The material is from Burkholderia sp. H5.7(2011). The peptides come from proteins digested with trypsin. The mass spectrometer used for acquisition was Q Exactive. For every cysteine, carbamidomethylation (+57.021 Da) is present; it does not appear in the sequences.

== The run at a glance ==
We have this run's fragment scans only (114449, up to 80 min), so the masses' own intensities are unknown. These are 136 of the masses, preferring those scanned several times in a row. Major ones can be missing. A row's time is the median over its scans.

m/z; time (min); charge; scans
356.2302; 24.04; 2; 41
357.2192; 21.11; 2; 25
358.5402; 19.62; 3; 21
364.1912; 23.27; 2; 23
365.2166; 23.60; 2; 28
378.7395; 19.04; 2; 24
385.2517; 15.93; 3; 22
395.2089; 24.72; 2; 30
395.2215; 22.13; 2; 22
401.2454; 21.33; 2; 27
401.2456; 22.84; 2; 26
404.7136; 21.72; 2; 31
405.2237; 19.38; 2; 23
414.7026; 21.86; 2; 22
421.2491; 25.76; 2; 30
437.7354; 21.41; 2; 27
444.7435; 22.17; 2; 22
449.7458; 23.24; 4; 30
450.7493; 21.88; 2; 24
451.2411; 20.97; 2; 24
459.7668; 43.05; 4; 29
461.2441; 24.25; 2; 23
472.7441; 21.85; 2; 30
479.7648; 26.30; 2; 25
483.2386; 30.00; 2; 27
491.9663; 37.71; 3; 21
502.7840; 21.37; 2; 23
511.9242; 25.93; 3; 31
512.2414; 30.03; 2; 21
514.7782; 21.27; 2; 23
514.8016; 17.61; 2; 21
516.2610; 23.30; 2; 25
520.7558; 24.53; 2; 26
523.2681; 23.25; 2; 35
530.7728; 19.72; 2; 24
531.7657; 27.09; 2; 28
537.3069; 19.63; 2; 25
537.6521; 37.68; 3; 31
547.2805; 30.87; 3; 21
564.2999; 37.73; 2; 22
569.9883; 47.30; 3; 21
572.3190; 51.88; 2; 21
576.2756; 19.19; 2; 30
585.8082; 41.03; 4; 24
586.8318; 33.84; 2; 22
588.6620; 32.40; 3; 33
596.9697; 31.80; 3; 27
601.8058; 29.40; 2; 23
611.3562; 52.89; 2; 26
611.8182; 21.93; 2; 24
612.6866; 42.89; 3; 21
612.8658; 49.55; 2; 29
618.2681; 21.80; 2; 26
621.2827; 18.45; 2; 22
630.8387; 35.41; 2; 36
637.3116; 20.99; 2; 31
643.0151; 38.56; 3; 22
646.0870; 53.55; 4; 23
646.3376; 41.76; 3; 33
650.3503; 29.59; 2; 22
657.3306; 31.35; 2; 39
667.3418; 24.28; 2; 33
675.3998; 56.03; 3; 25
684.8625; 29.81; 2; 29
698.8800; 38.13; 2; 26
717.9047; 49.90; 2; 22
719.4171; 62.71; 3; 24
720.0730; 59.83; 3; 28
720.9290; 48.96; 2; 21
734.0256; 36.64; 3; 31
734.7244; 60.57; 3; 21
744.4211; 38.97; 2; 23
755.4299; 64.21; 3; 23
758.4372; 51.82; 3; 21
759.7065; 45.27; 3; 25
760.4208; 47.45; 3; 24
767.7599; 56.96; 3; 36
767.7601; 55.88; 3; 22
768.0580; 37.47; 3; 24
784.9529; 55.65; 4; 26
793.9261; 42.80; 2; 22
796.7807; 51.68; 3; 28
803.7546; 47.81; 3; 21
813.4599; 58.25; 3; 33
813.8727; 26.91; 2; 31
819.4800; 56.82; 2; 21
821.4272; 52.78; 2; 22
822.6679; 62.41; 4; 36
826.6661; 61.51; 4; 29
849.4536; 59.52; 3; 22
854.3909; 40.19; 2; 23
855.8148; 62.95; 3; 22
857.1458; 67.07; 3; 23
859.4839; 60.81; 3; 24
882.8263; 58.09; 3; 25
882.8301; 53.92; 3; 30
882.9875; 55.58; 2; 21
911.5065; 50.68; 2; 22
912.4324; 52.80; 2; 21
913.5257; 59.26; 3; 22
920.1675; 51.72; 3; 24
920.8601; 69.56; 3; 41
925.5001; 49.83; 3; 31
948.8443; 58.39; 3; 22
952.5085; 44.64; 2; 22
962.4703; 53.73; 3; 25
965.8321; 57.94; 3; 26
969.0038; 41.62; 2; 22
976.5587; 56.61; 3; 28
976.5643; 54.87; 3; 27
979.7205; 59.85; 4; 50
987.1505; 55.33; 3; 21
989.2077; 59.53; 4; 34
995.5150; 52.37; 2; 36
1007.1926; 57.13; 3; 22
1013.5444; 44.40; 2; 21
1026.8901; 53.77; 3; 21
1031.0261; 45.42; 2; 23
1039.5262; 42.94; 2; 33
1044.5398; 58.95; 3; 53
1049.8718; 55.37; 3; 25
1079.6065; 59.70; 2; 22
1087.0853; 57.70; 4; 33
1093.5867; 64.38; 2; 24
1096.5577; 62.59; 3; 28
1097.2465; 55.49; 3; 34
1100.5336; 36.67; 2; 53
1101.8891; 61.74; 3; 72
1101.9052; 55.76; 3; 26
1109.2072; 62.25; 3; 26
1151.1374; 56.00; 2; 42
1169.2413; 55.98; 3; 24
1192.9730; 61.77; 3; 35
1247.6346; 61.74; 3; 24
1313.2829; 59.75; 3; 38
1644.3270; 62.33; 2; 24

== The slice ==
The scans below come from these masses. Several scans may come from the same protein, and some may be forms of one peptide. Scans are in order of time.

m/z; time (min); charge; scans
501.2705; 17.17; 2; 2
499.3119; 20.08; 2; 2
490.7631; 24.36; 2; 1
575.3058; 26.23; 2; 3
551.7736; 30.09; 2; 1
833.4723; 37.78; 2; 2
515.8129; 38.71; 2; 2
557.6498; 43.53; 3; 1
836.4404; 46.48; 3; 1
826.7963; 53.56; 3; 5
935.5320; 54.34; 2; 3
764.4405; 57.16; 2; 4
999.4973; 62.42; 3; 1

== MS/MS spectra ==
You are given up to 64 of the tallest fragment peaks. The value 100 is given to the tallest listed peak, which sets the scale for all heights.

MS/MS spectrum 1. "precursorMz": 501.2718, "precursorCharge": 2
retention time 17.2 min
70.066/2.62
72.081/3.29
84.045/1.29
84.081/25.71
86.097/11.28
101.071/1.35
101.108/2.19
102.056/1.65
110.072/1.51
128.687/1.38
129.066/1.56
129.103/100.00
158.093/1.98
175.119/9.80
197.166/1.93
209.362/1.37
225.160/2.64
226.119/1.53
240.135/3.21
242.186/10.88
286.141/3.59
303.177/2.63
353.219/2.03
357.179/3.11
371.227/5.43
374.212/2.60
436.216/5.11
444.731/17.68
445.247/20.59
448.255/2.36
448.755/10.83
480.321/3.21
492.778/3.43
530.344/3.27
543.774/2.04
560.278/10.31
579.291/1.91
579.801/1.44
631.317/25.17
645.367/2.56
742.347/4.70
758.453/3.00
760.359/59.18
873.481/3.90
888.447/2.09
Top candidate: LKEADAAGAR
Confidence: firm, 99%
Fragment annotation: 84.045 is imm(E-H2O) | 84.081 is imm(K-NH3) | 86.097 is imm(L/I) | 101.071 is internal AG-CO | 101.108 is imm(K) | 102.056 is imm(E) | 129.066 is internal AG | 158.093 is y1-NH3 | 175.119 is y1 | 225.160 is b2-NH3 | 242.186 is b2 | 303.177 is y3 | 353.219 is b3-H2O | 371.227 is b3 | 374.212 is y4 | 436.216 is y9-NH3²⁺ | 444.731 is y9²⁺ | 445.247 is y5 | 560.278 is y6 | 631.317 is y7 | 742.347 is y8-H2O | 760.359 is y8 | 888.447 is y9

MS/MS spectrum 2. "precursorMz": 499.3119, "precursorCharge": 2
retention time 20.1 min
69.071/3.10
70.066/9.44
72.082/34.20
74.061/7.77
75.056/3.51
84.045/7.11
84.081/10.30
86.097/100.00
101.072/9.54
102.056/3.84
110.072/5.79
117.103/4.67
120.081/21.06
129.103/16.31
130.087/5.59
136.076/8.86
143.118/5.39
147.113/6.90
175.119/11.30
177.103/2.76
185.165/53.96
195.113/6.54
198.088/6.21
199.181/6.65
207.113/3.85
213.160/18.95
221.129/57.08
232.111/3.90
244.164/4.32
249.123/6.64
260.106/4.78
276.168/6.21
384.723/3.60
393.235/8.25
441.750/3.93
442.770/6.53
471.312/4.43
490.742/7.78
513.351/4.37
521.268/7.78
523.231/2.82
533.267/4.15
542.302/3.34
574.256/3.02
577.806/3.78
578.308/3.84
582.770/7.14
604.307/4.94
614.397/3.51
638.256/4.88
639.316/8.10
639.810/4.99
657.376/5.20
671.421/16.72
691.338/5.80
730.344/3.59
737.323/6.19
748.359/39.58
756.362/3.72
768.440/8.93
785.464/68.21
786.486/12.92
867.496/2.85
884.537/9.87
Top candidate: IVNGTLRPK
Confidence: firm, 99%
Fragment annotation: 70.066 is imm(P) | 72.082 is imm(V) | 74.061 is imm(T) | 84.081 is imm(K-NH3) | 86.097 is imm(L/I) | 129.103 is y1-H2O | 130.087 is y1-NH3 | 147.113 is y1 | 185.165 is a2 | 213.160 is b2 | 244.164 is y2 | 384.723 is y7-NH3²⁺ | 393.235 is y7²⁺ | 442.770 is y8²⁺ | 513.351 is y4 | 614.397 is y5 | 671.421 is y6 | 768.440 is y7-NH3 | 785.464 is y7 | 884.537 is y8

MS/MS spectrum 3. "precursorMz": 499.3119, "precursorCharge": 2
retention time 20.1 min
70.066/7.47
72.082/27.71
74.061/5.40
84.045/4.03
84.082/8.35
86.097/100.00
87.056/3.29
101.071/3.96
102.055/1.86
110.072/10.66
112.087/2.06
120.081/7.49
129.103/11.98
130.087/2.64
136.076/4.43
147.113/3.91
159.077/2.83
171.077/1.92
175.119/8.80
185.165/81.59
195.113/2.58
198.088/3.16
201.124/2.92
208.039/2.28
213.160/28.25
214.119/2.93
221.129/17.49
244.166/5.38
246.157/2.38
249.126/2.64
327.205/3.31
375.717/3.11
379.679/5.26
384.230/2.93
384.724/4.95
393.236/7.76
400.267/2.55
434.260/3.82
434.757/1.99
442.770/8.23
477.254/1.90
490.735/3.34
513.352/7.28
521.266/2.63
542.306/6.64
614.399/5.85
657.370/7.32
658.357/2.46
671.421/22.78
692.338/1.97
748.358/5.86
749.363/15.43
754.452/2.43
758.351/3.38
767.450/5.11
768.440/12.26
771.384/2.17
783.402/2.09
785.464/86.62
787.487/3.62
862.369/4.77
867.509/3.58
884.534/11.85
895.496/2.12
The same precursor as scan 2 and at about the same time. Recurring here: scan 2's y2, y4, y5, y6, y7, y7²⁺, y8 and y8²⁺.
Top candidate: IVNGTLRPK
Confidence: firm, 99%
Fragment annotation: 70.066 is imm(P) | 72.082 is imm(V) | 74.061 is imm(T) | 84.082 is imm(K-NH3) | 86.097 is imm(L/I) | 87.056 is imm(N) | 112.087 is imm(R-NH3) | 129.103 is y1-H2O | 130.087 is y1-NH3 | 147.113 is y1 | 159.077 is internal GT | 185.165 is a2 | 213.160 is b2 | 214.119 is internal VN | 244.166 is y2 | 327.205 is b3 | 384.724 is y7-NH3²⁺ | 393.236 is y7²⁺ | 400.267 is y3 | 434.260 is y8-NH3²⁺ | 442.770 is y8²⁺ | 513.352 is y4 | 614.399 is y5 | 671.421 is y6 | 754.452 is b7 | 767.450 is y7-H2O | 768.440 is y7-NH3 | 785.464 is y7 | 867.509 is y8-NH3 | 884.534 is y8

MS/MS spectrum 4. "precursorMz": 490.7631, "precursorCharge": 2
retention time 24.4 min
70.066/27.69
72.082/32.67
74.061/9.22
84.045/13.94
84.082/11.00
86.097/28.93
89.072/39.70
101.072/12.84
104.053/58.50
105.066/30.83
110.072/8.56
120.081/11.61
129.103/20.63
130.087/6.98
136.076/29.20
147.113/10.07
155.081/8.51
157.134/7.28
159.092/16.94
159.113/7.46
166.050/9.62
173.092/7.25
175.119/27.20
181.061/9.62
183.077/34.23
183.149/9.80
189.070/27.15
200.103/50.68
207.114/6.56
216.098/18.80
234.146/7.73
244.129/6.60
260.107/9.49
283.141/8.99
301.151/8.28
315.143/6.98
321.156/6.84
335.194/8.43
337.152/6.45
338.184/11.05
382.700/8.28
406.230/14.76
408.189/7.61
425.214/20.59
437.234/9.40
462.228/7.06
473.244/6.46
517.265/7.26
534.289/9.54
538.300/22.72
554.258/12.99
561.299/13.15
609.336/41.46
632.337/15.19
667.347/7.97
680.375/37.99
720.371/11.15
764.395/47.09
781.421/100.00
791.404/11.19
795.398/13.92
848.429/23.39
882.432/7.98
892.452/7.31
Top candidate: AQTAALSYR
Confidence: firm, 99%
Fragment annotation: 74.061 is imm(T) | 84.045 is imm(Q-NH3) | 86.097 is imm(L/I) | 101.072 is imm(Q) | 136.076 is imm(Y) | 155.081 is internal TA-H2O | 173.092 is internal TA | 175.119 is y1 | 183.077 is b2-NH3 | 200.103 is b2 | 244.129 is internal TAA | 283.141 is b3-H2O | 301.151 is b3 | 321.156 is y2-NH3 | 338.184 is y2 | 382.700 is y7-NH3²⁺ | 408.189 is y3-NH3 | 425.214 is y3 | 538.300 is y4 | 609.336 is y5 | 680.375 is y6 | 764.395 is y7-NH3 | 781.421 is y7 | 892.452 is y8-NH3
Apparently also in the isolation window: VSYAVESAR (2+, m/z 491.25): 462.228 is y4 | 561.299 is y5 | 632.337 is y6 | 795.398 is y7 | 882.432 is y8

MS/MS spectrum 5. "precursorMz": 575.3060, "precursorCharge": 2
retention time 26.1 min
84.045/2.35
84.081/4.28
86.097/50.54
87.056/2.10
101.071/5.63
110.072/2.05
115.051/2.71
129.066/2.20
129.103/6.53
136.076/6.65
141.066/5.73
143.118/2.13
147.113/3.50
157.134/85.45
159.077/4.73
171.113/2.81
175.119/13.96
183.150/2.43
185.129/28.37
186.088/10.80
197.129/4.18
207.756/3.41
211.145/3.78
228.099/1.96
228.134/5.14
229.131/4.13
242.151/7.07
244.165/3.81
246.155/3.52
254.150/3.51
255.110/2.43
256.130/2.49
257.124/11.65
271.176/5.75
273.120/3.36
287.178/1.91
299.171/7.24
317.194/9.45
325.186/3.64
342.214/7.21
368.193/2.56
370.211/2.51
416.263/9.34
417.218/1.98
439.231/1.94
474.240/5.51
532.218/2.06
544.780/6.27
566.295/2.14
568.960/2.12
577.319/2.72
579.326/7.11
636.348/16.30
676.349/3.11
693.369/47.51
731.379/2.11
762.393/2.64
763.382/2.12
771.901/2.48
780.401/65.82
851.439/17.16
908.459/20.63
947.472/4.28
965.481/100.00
Top candidate: ALGGASGGYVAAR
Confidence: firm, 99%
Fragment annotation: 86.097 is imm(L/I) | 87.056 is internal GG-CO | 101.071 is internal GA-CO | 115.051 is internal GG | 129.066 is internal GA | 136.076 is imm(Y) | 141.066 is internal AS-H2O | 143.118 is internal LG-CO | 157.134 is a2 | 159.077 is internal AS | 171.113 is internal LG | 175.119 is y1 | 185.129 is b2 | 186.088 is internal GGA | 228.134 is internal LGG | 229.131 is y2-NH3 | 242.151 is b3 | 246.155 is y2 | 271.176 is a4 | 273.120 is internal GGAS | 299.171 is b4 | 317.194 is y3 | 342.214 is a5 | 370.211 is b5 | 416.263 is y4 | 417.218 is y9-H2O²⁺ | 439.231 is b6-H2O | 474.240 is y11-H2O²⁺ | 566.295 is precursor-H2O²⁺ | 579.326 is y5 | 636.348 is y6 | 693.369 is y7 | 762.393 is y8-H2O | 780.401 is y8 | 851.439 is y9 | 908.459 is y10 | 947.472 is y11-H2O | 965.481 is y11

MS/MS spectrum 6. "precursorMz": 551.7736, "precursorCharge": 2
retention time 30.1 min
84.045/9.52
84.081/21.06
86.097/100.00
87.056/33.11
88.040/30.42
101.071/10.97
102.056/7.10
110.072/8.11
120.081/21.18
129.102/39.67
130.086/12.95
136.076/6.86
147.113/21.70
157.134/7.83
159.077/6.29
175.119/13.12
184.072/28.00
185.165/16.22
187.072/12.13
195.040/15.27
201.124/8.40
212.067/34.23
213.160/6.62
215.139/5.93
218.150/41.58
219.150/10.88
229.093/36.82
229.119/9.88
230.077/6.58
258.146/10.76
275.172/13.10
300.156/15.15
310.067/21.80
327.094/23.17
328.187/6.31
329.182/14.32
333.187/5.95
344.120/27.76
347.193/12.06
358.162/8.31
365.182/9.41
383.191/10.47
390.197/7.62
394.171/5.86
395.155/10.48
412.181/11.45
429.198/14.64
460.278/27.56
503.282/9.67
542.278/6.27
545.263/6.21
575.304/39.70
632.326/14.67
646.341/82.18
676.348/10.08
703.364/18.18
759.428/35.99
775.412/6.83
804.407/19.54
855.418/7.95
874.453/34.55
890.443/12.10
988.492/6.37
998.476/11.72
Top candidate: NNDLADLEAK
Confidence: firm, 99%
Fragment annotation: 84.045 is imm(E-H2O) | 84.081 is imm(K-NH3) | 86.097 is imm(L/I) | 87.056 is a1 | 88.040 is imm(D) | 102.056 is imm(E) | 129.102 is y1-H2O | 130.086 is y1-NH3 | 147.113 is y1 | 201.124 is y2-NH3 | 212.067 is b2-NH3 | 218.150 is y2 | 229.093 is b2 | 229.119 is internal DL | 230.077 is internal ND | 327.094 is b3-NH3 | 329.182 is y3-H2O | 344.120 is b3 | 347.193 is y3 | 358.162 is internal DLE | 429.198 is internal ADLE | 460.278 is y4 | 575.304 is y5 | 646.341 is y6 | 759.428 is y7 | 874.453 is y8 | 988.492 is y9
Apparently also in the isolation window: EGLTAELDQK (2+, m/z 552.28): 187.072 is b2 | 275.172 is y2 | 300.156 is b3 | 390.197 is y3 | 503.282 is y4 | 632.326 is y5 | 703.364 is y6 | 804.407 is y7

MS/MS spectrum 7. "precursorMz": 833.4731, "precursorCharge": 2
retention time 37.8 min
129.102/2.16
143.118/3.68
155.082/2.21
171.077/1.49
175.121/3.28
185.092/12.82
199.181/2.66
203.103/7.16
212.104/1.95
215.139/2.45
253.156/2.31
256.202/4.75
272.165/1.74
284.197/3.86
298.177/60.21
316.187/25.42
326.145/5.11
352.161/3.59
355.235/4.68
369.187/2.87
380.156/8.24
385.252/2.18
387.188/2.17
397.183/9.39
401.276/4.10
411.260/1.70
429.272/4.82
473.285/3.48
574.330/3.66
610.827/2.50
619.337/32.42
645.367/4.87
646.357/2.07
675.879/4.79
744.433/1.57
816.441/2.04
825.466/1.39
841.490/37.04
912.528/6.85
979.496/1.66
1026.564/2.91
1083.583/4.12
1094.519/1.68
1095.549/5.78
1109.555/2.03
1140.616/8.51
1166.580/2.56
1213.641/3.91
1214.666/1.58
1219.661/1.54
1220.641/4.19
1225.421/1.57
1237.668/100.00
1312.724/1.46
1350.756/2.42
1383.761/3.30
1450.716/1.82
Top candidate: TTLLPGGNAPVATGQLR
Confidence: firm, 99%
Fragment annotation: 155.082 is internal PG | 175.121 is y1 | 185.092 is b2-H2O | 203.103 is b2 | 212.104 is internal PGG | 215.139 is internal TL | 298.177 is b3-H2O | 316.187 is b3 | 326.145 is internal PGGN | 397.183 is internal PGGNA | 401.276 is a4 | 411.260 is b4-H2O | 429.272 is b4 | 473.285 is y4 | 574.330 is y5 | 610.827 is y13-NH3²⁺ | 619.337 is y13²⁺ | 645.367 is y6 | 675.879 is y14²⁺ | 744.433 is y7 | 841.490 is y8 | 912.528 is y9 | 1026.564 is y10 | 1083.583 is y11 | 1140.616 is y12 | 1219.661 is y13-H2O | 1220.641 is y13-NH3 | 1237.668 is y13 | 1350.756 is y14

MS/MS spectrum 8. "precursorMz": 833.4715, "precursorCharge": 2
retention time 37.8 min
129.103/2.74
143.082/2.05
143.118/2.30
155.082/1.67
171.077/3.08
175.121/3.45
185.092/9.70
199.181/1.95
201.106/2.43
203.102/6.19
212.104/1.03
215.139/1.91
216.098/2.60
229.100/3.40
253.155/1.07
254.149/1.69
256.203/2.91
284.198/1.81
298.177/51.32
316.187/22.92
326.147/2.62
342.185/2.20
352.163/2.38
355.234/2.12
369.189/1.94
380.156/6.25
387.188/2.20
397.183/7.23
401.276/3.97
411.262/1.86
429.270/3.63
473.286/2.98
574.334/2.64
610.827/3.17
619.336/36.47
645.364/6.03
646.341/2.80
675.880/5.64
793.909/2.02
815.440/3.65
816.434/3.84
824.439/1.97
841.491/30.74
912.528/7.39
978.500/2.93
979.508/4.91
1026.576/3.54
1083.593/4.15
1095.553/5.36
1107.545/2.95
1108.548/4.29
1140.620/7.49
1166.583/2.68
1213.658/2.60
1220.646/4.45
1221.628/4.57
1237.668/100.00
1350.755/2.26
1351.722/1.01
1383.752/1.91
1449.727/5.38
Same precursor as scan 7 and at about the same time. Recurring here: that scan's y9, y10, y11, y12, y13, y13²⁺, y14 and y14²⁺.
Top candidate: TTLLPGGNAPVATGQLR
Confidence: firm, 99%
Fragment annotation: 155.082 is internal PG | 175.121 is y1 | 185.092 is b2-H2O | 203.102 is b2 | 212.104 is internal PGG | 215.139 is internal TL | 298.177 is b3-H2O | 316.187 is b3 | 326.147 is internal PGGN | 397.183 is internal PGGNA | 401.276 is a4 | 411.262 is b4-H2O | 429.270 is b4 | 473.286 is y4 | 574.334 is y5 | 610.827 is y13-NH3²⁺ | 619.336 is y13²⁺ | 645.364 is y6 | 675.880 is y14²⁺ | 841.491 is y8 | 912.528 is y9 | 1026.576 is y10 | 1083.593 is y11 | 1140.620 is y12 | 1220.646 is y13-NH3 | 1237.668 is y13 | 1350.755 is y14

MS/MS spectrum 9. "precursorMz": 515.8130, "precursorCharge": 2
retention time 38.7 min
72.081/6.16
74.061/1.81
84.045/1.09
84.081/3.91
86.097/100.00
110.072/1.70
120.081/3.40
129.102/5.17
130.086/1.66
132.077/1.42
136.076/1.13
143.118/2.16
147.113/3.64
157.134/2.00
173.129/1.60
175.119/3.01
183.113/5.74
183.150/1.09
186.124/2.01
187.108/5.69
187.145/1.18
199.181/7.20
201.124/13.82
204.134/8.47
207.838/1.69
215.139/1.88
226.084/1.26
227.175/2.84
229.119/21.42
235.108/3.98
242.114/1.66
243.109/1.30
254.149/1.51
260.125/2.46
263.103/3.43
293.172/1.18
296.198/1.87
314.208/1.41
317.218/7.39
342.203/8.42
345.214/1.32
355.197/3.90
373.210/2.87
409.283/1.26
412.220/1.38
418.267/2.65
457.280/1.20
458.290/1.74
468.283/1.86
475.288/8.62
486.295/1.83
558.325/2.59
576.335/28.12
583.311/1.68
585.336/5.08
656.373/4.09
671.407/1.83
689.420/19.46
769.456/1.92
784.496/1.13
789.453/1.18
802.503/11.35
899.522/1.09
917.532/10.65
Top candidate: IDIITGTLGK
Confidence: firm, 99%
Fragment annotation: 74.061 is imm(T) | 84.081 is imm(K-NH3) | 86.097 is imm(L/I) | 129.102 is y1-H2O | 130.086 is y1-NH3 | 147.113 is y1 | 186.124 is y2-H2O | 187.108 is y2-NH3 | 187.145 is internal IT-CO | 199.181 is internal II-CO | 201.124 is a2 | 204.134 is y2 | 215.139 is internal IT | 227.175 is internal II | 229.119 is b2 | 242.114 is internal TGT-H2O | 260.125 is internal TGT | 314.208 is a3 | 317.218 is y3 | 342.203 is b3 | 345.214 is y7²⁺ | 373.210 is internal ITGT | 418.267 is y4 | 457.280 is y5-H2O | 475.288 is y5 | 558.325 is y6-H2O | 576.335 is y6 | 671.407 is y7-H2O | 689.420 is y7 | 784.496 is y8-H2O | 802.503 is y8 | 899.522 is y9-H2O | 917.532 is y9

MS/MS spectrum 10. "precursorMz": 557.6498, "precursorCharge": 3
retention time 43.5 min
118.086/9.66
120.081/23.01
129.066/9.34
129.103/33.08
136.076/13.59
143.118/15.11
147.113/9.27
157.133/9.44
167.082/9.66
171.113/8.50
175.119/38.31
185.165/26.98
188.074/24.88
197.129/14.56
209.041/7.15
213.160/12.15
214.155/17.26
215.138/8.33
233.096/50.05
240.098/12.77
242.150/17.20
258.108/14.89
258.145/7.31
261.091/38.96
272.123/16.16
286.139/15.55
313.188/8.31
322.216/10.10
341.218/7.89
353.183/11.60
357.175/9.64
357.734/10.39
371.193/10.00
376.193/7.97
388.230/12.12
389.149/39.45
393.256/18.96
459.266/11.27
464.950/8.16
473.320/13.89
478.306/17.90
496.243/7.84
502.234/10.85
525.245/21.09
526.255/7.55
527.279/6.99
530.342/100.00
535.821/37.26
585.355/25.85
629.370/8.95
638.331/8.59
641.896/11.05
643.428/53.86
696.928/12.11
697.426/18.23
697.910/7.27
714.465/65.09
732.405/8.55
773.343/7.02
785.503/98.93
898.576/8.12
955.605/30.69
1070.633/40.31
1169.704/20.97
Top candidate: MEQLVDGVAAIGALKR
Confidence: good, 90%
Fragment annotation: 175.119 is y1 | 233.096 is a2 | 242.150 is internal VAA | 261.091 is b2 | 272.123 is internal VDG | 313.188 is internal AAIG | 341.218 is internal QLV | 353.183 is internal EQL-H2O | 371.193 is internal EQL | 389.149 is b3 | 478.306 is y10²⁺ | 502.234 is b4 | 535.821 is y11²⁺ | 585.355 is y12²⁺ | 641.896 is y13²⁺ | 898.576 is y9 | 955.605 is y10 | 1070.633 is y11 | 1169.704 is y12

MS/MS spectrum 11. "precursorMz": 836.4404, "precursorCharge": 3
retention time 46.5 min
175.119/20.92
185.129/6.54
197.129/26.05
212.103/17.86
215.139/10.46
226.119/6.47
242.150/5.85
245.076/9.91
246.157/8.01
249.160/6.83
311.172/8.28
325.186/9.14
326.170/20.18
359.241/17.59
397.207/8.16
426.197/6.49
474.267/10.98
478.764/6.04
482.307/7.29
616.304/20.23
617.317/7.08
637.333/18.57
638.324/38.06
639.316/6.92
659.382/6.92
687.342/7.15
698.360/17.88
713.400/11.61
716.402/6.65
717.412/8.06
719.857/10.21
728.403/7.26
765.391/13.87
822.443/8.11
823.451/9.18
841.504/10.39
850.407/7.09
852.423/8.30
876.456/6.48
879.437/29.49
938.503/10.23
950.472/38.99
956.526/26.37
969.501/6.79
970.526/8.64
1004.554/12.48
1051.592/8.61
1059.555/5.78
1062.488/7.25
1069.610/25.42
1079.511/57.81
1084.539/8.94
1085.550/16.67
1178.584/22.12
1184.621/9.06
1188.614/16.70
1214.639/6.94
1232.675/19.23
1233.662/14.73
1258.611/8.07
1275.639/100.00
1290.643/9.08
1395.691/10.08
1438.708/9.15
Top candidate: EVKPQVFAGLYPVEANQYDALR
Confidence: firm, 99%
Fragment annotation: 175.119 is y1 | 185.129 is internal AL | 197.129 is internal PV | 226.119 is internal PQ | 242.150 is internal AGL | 325.186 is internal PQV | 326.170 is internal PVE | 359.241 is y3 | 397.207 is internal PVEA | 474.267 is y4 | 478.764 is b9²⁺ | 637.333 is y5 | 638.324 is y11²⁺ | 639.316 is internal PVEANQ | 719.857 is y12²⁺ | 765.391 is y6 | 879.437 is y7 | 938.503 is b9-H2O | 950.472 is y8 | 956.526 is b9 | 1051.592 is b10-H2O | 1062.488 is y9-NH3 | 1069.610 is b10 | 1079.511 is y9 | 1178.584 is y10 | 1232.675 is b11 | 1258.611 is y11-NH3 | 1275.639 is y11 | 1438.708 is y12

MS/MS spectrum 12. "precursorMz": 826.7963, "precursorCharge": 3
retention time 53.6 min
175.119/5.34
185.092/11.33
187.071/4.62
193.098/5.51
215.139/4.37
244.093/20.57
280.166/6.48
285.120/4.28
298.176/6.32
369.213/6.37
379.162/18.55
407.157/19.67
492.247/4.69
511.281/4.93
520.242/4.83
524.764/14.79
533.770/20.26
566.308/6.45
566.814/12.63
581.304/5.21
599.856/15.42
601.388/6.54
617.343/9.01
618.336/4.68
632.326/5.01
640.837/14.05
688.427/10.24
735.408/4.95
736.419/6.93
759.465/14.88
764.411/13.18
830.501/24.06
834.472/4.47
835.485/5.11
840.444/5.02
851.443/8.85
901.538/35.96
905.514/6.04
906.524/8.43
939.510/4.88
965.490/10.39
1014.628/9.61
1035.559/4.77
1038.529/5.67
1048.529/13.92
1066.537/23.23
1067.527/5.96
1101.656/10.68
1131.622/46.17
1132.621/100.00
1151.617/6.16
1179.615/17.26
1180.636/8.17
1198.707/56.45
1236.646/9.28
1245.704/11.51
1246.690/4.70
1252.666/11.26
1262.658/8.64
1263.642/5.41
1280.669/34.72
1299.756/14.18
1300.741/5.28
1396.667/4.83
Top candidate: SRPYLFSNTLTPSIAAASLKVLE
Confidence: firm, 99%
Fragment annotation: 185.092 is internal PS | 215.139 is internal TL | 280.166 is internal PSI-H2O | 298.176 is internal PSI | 369.213 is internal PSIA | 524.764 is b9-H2O²⁺ | 533.770 is b9²⁺ | 581.304 is b10-H2O²⁺ | 599.856 is y12²⁺ | 601.388 is y5 | 617.343 is b5 | 632.326 is b11-NH3²⁺ | 640.837 is b11²⁺ | 688.427 is y6 | 736.419 is a6 | 759.465 is y7 | 764.411 is b6 | 830.501 is y8 | 851.443 is b7 | 901.538 is y9 | 965.490 is b8 | 1014.628 is y10 | 1048.529 is b9-H2O | 1066.537 is b9 | 1101.656 is y11 | 1179.615 is b10 | 1198.707 is y12 | 1252.666 is a11 | 1262.658 is b11-H2O | 1263.642 is b11-NH3 | 1280.669 is b11 | 1299.756 is y13

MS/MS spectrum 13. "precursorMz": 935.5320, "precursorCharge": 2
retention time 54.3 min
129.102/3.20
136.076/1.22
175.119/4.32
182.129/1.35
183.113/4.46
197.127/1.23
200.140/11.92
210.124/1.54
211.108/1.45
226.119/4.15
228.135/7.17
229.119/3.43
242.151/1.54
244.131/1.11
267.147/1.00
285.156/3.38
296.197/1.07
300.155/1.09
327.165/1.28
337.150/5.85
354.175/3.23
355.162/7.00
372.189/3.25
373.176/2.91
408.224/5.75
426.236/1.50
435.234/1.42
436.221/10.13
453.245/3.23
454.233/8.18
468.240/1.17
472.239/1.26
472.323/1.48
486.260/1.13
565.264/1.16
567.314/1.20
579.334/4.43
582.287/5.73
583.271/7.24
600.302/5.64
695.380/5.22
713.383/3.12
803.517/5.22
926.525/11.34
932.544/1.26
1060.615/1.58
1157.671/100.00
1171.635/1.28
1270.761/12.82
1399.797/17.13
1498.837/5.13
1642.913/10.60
Top candidate: QVGSVEIPQEAFLAILR
Confidence: firm, 99%
Fragment annotation: 175.119 is y1 | 200.140 is a2 | 210.124 is b2-H2O | 211.108 is b2-NH3 | 226.119 is internal PQ | 228.135 is b2 | 229.119 is internal VE | 244.131 is internal VGS | 267.147 is b3-H2O | 285.156 is b3 | 354.175 is b4-H2O | 355.162 is b4-NH3 | 372.189 is b4 | 453.245 is b5-H2O | 454.233 is b5-NH3 | 472.323 is y4 | 579.334 is y10²⁺ | 582.287 is b6-H2O | 583.271 is b6-NH3 | 600.302 is b6 | 695.380 is b7-H2O | 713.383 is b7 | 803.517 is y7 | 926.525 is precursor-H2O²⁺ | 932.544 is y8 | 1060.615 is y9 | 1157.671 is y10 | 1270.761 is y11 | 1399.797 is y12 | 1642.913 is y15

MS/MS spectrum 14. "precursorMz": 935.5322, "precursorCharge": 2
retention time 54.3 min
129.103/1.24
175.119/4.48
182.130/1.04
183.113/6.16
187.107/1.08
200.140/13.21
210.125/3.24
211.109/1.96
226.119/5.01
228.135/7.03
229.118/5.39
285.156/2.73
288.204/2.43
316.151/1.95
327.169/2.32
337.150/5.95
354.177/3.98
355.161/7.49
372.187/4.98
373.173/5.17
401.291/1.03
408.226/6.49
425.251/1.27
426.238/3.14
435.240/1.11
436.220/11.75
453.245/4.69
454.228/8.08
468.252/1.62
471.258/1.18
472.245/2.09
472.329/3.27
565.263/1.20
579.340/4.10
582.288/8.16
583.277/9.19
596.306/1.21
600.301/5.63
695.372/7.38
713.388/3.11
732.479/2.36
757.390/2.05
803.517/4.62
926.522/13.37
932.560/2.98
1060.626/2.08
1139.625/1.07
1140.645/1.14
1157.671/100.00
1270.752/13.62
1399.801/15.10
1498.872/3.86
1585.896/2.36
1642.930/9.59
Same precursor as scan 13 and at about the same time. Shared peaks include that scan's y7, y8, y9, y10, y10²⁺, y11, y12 and y15.
Top candidate: QVGSVEIPQEAFLAILR
Confidence: firm, 99%
Fragment annotation: 175.119 is y1 | 187.107 is internal SV | 200.140 is a2 | 210.125 is b2-H2O | 211.109 is b2-NH3 | 226.119 is internal PQ | 228.135 is b2 | 229.118 is internal VE | 285.156 is b3 | 288.204 is y2 | 316.151 is internal SVE | 354.177 is b4-H2O | 355.161 is b4-NH3 | 372.187 is b4 | 373.173 is internal GSVE | 401.291 is y3 | 453.245 is b5-H2O | 454.228 is b5-NH3 | 471.258 is b5 | 472.329 is y4 | 579.340 is y10²⁺ | 582.288 is b6-H2O | 583.277 is b6-NH3 | 600.301 is b6 | 695.372 is b7-H2O | 713.388 is b7 | 732.479 is y6 | 803.517 is y7 | 926.522 is precursor-H2O²⁺ | 932.560 is y8 | 1060.626 is y9 | 1140.645 is y10-NH3 | 1157.671 is y10 | 1270.752 is y11 | 1399.801 is y12 | 1498.872 is y13 | 1585.896 is y14 | 1642.930 is y15

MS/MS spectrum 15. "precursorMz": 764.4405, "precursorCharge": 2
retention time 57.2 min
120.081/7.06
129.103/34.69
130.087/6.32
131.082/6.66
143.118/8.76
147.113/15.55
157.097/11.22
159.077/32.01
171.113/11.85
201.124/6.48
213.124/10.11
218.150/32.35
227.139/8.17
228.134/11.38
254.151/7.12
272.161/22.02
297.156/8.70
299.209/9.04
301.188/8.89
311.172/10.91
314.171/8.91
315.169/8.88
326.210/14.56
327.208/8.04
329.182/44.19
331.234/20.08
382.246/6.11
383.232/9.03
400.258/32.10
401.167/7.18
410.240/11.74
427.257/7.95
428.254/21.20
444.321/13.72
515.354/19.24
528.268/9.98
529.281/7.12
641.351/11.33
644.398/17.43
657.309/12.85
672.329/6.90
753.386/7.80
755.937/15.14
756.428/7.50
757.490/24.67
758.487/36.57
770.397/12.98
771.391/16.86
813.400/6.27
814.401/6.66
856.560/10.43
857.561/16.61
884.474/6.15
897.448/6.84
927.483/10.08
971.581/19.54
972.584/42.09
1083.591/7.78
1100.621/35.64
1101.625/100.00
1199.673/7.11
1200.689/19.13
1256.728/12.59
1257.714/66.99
Top candidate: TGLGVEDVLEALIAK
Confidence: firm, 99%
Fragment annotation: 129.103 is y1-H2O | 130.087 is y1-NH3 | 131.082 is a2 | 143.118 is internal GL-CO | 147.113 is y1 | 157.097 is internal GV | 159.077 is b2 | 171.113 is internal GL | 201.124 is y2-NH3 | 218.150 is y2 | 228.134 is internal GLG | 254.151 is b3-H2O | 272.161 is b3 | 301.188 is a4 | 311.172 is b4-H2O | 314.171 is internal LEA | 329.182 is b4 | 331.234 is y3 | 400.258 is a5 | 401.167 is internal GVED | 410.240 is b5-H2O | 427.257 is internal LEAL | 428.254 is b5 | 444.321 is y4 | 515.354 is y5 | 644.398 is y6 | 753.386 is b8-H2O | 757.490 is y7 | 771.391 is b8 | 856.560 is y8 | 884.474 is b9 | 971.581 is y9 | 1083.591 is y10-NH3 | 1100.621 is y10

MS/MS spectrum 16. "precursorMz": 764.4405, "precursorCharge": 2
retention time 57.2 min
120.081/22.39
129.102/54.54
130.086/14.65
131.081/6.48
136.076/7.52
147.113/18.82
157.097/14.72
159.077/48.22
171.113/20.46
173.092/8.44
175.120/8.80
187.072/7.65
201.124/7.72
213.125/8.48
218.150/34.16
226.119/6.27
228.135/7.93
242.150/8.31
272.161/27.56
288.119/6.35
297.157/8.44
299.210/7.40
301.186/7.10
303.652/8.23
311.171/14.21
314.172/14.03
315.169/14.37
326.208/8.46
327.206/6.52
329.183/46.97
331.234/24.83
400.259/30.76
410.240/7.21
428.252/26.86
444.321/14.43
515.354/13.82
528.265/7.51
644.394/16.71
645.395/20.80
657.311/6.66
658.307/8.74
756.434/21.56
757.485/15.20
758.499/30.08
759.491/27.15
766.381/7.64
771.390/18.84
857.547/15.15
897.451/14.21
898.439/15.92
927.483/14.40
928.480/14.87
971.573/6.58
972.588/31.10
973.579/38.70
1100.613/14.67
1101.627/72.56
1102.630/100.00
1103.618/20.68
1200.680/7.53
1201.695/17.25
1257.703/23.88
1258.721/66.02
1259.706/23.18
Same precursor as scan 15 and at about the same time. Shared peaks include that scan's y2, y3, y4, y5, y6, y7, y9 and y10.
Top candidate: TGLGVEDVLEALIAK
Confidence: firm, 99%
Fragment annotation: 129.102 is y1-H2O | 130.086 is y1-NH3 | 131.081 is a2 | 147.113 is y1 | 159.077 is b2 | 201.124 is y2-NH3 | 218.150 is y2 | 228.135 is internal GLG | 272.161 is b3 | 301.186 is a4 | 311.171 is b4-H2O | 314.172 is internal LEA | 329.183 is b4 | 331.234 is y3 | 400.259 is a5 | 410.240 is b5-H2O | 428.252 is b5 | 444.321 is y4 | 515.354 is y5 | 644.394 is y6 | 757.485 is y7 | 771.390 is b8 | 971.573 is y9 | 1100.613 is y10

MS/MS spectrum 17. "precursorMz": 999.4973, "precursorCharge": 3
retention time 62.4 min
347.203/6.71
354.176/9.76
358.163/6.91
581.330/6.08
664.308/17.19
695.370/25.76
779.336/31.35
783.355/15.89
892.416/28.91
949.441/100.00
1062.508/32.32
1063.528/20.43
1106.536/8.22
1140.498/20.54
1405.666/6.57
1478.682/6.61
Top candidate: IDLPAANPENAIEEIEDVIGIDAMDATR picked at isotope +1
Confidence: good, 90%
Fragment annotation: 347.203 is y3 | 354.176 is internal PAAN | 358.163 is internal IED | 581.330 is b6 | 664.308 is y6 | 695.370 is b7 | 779.336 is y7 | 892.416 is y8 | 949.441 is y9 | 1062.508 is y10 | 1106.536 is b11 | 1405.666 is y13

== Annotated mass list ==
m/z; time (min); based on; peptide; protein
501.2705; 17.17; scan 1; LKEADAAGAR; a variant or close relative of kbl
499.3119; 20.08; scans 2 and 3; IVNGTLRPK; lepA
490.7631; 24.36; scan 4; AQTAALSYR; lepA
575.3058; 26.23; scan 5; ALGGASGGYVAAR; kbl
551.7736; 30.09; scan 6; NNDLADLEAK; kbl
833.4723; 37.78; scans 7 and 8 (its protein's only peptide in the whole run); TTLLPGGNAPVATGQLR; Tellurium resistance protein TerA (A0A124L5M3) (rests on one peptide)
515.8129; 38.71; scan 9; IDIITGTLGK; kbl
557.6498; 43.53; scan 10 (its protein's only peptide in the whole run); MEQLVDGVAAIGALKR; pdxY (rests on one peptide)
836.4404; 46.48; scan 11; EVKPQVFAGLYPVEANQYDALR; lepA
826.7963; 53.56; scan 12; SRPYLFSNTLTPSIAAASLKVLE; kbl
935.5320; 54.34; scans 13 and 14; QVGSVEIPQEAFLAILR; lepA
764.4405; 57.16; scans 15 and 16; TGLGVEDVLEALIAK; lepA
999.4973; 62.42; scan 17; IDLPAANPENAIEEIEDVIGIDAMDATR picked at isotope +1; lepA

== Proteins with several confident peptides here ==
- Scans 1, 5, 6, 9 and 12: 5 peptides of 2-amino-3-ketobutyrate coenzyme A ligase (kbl, A0A124YBV7, Burkholderia ubonensis) or of its close relatives.
- Scans 2, 3, 4, 11, 13, 14, 15, 16 and 17: 6 peptides of Elongation factor 4 (lepA, A0A1R1J4N7, Burkholderia ubonensis). These scans cover residues 56-64, 133-160, 165-179, 212-220, 290-311 and 577-593 of its 597 residues.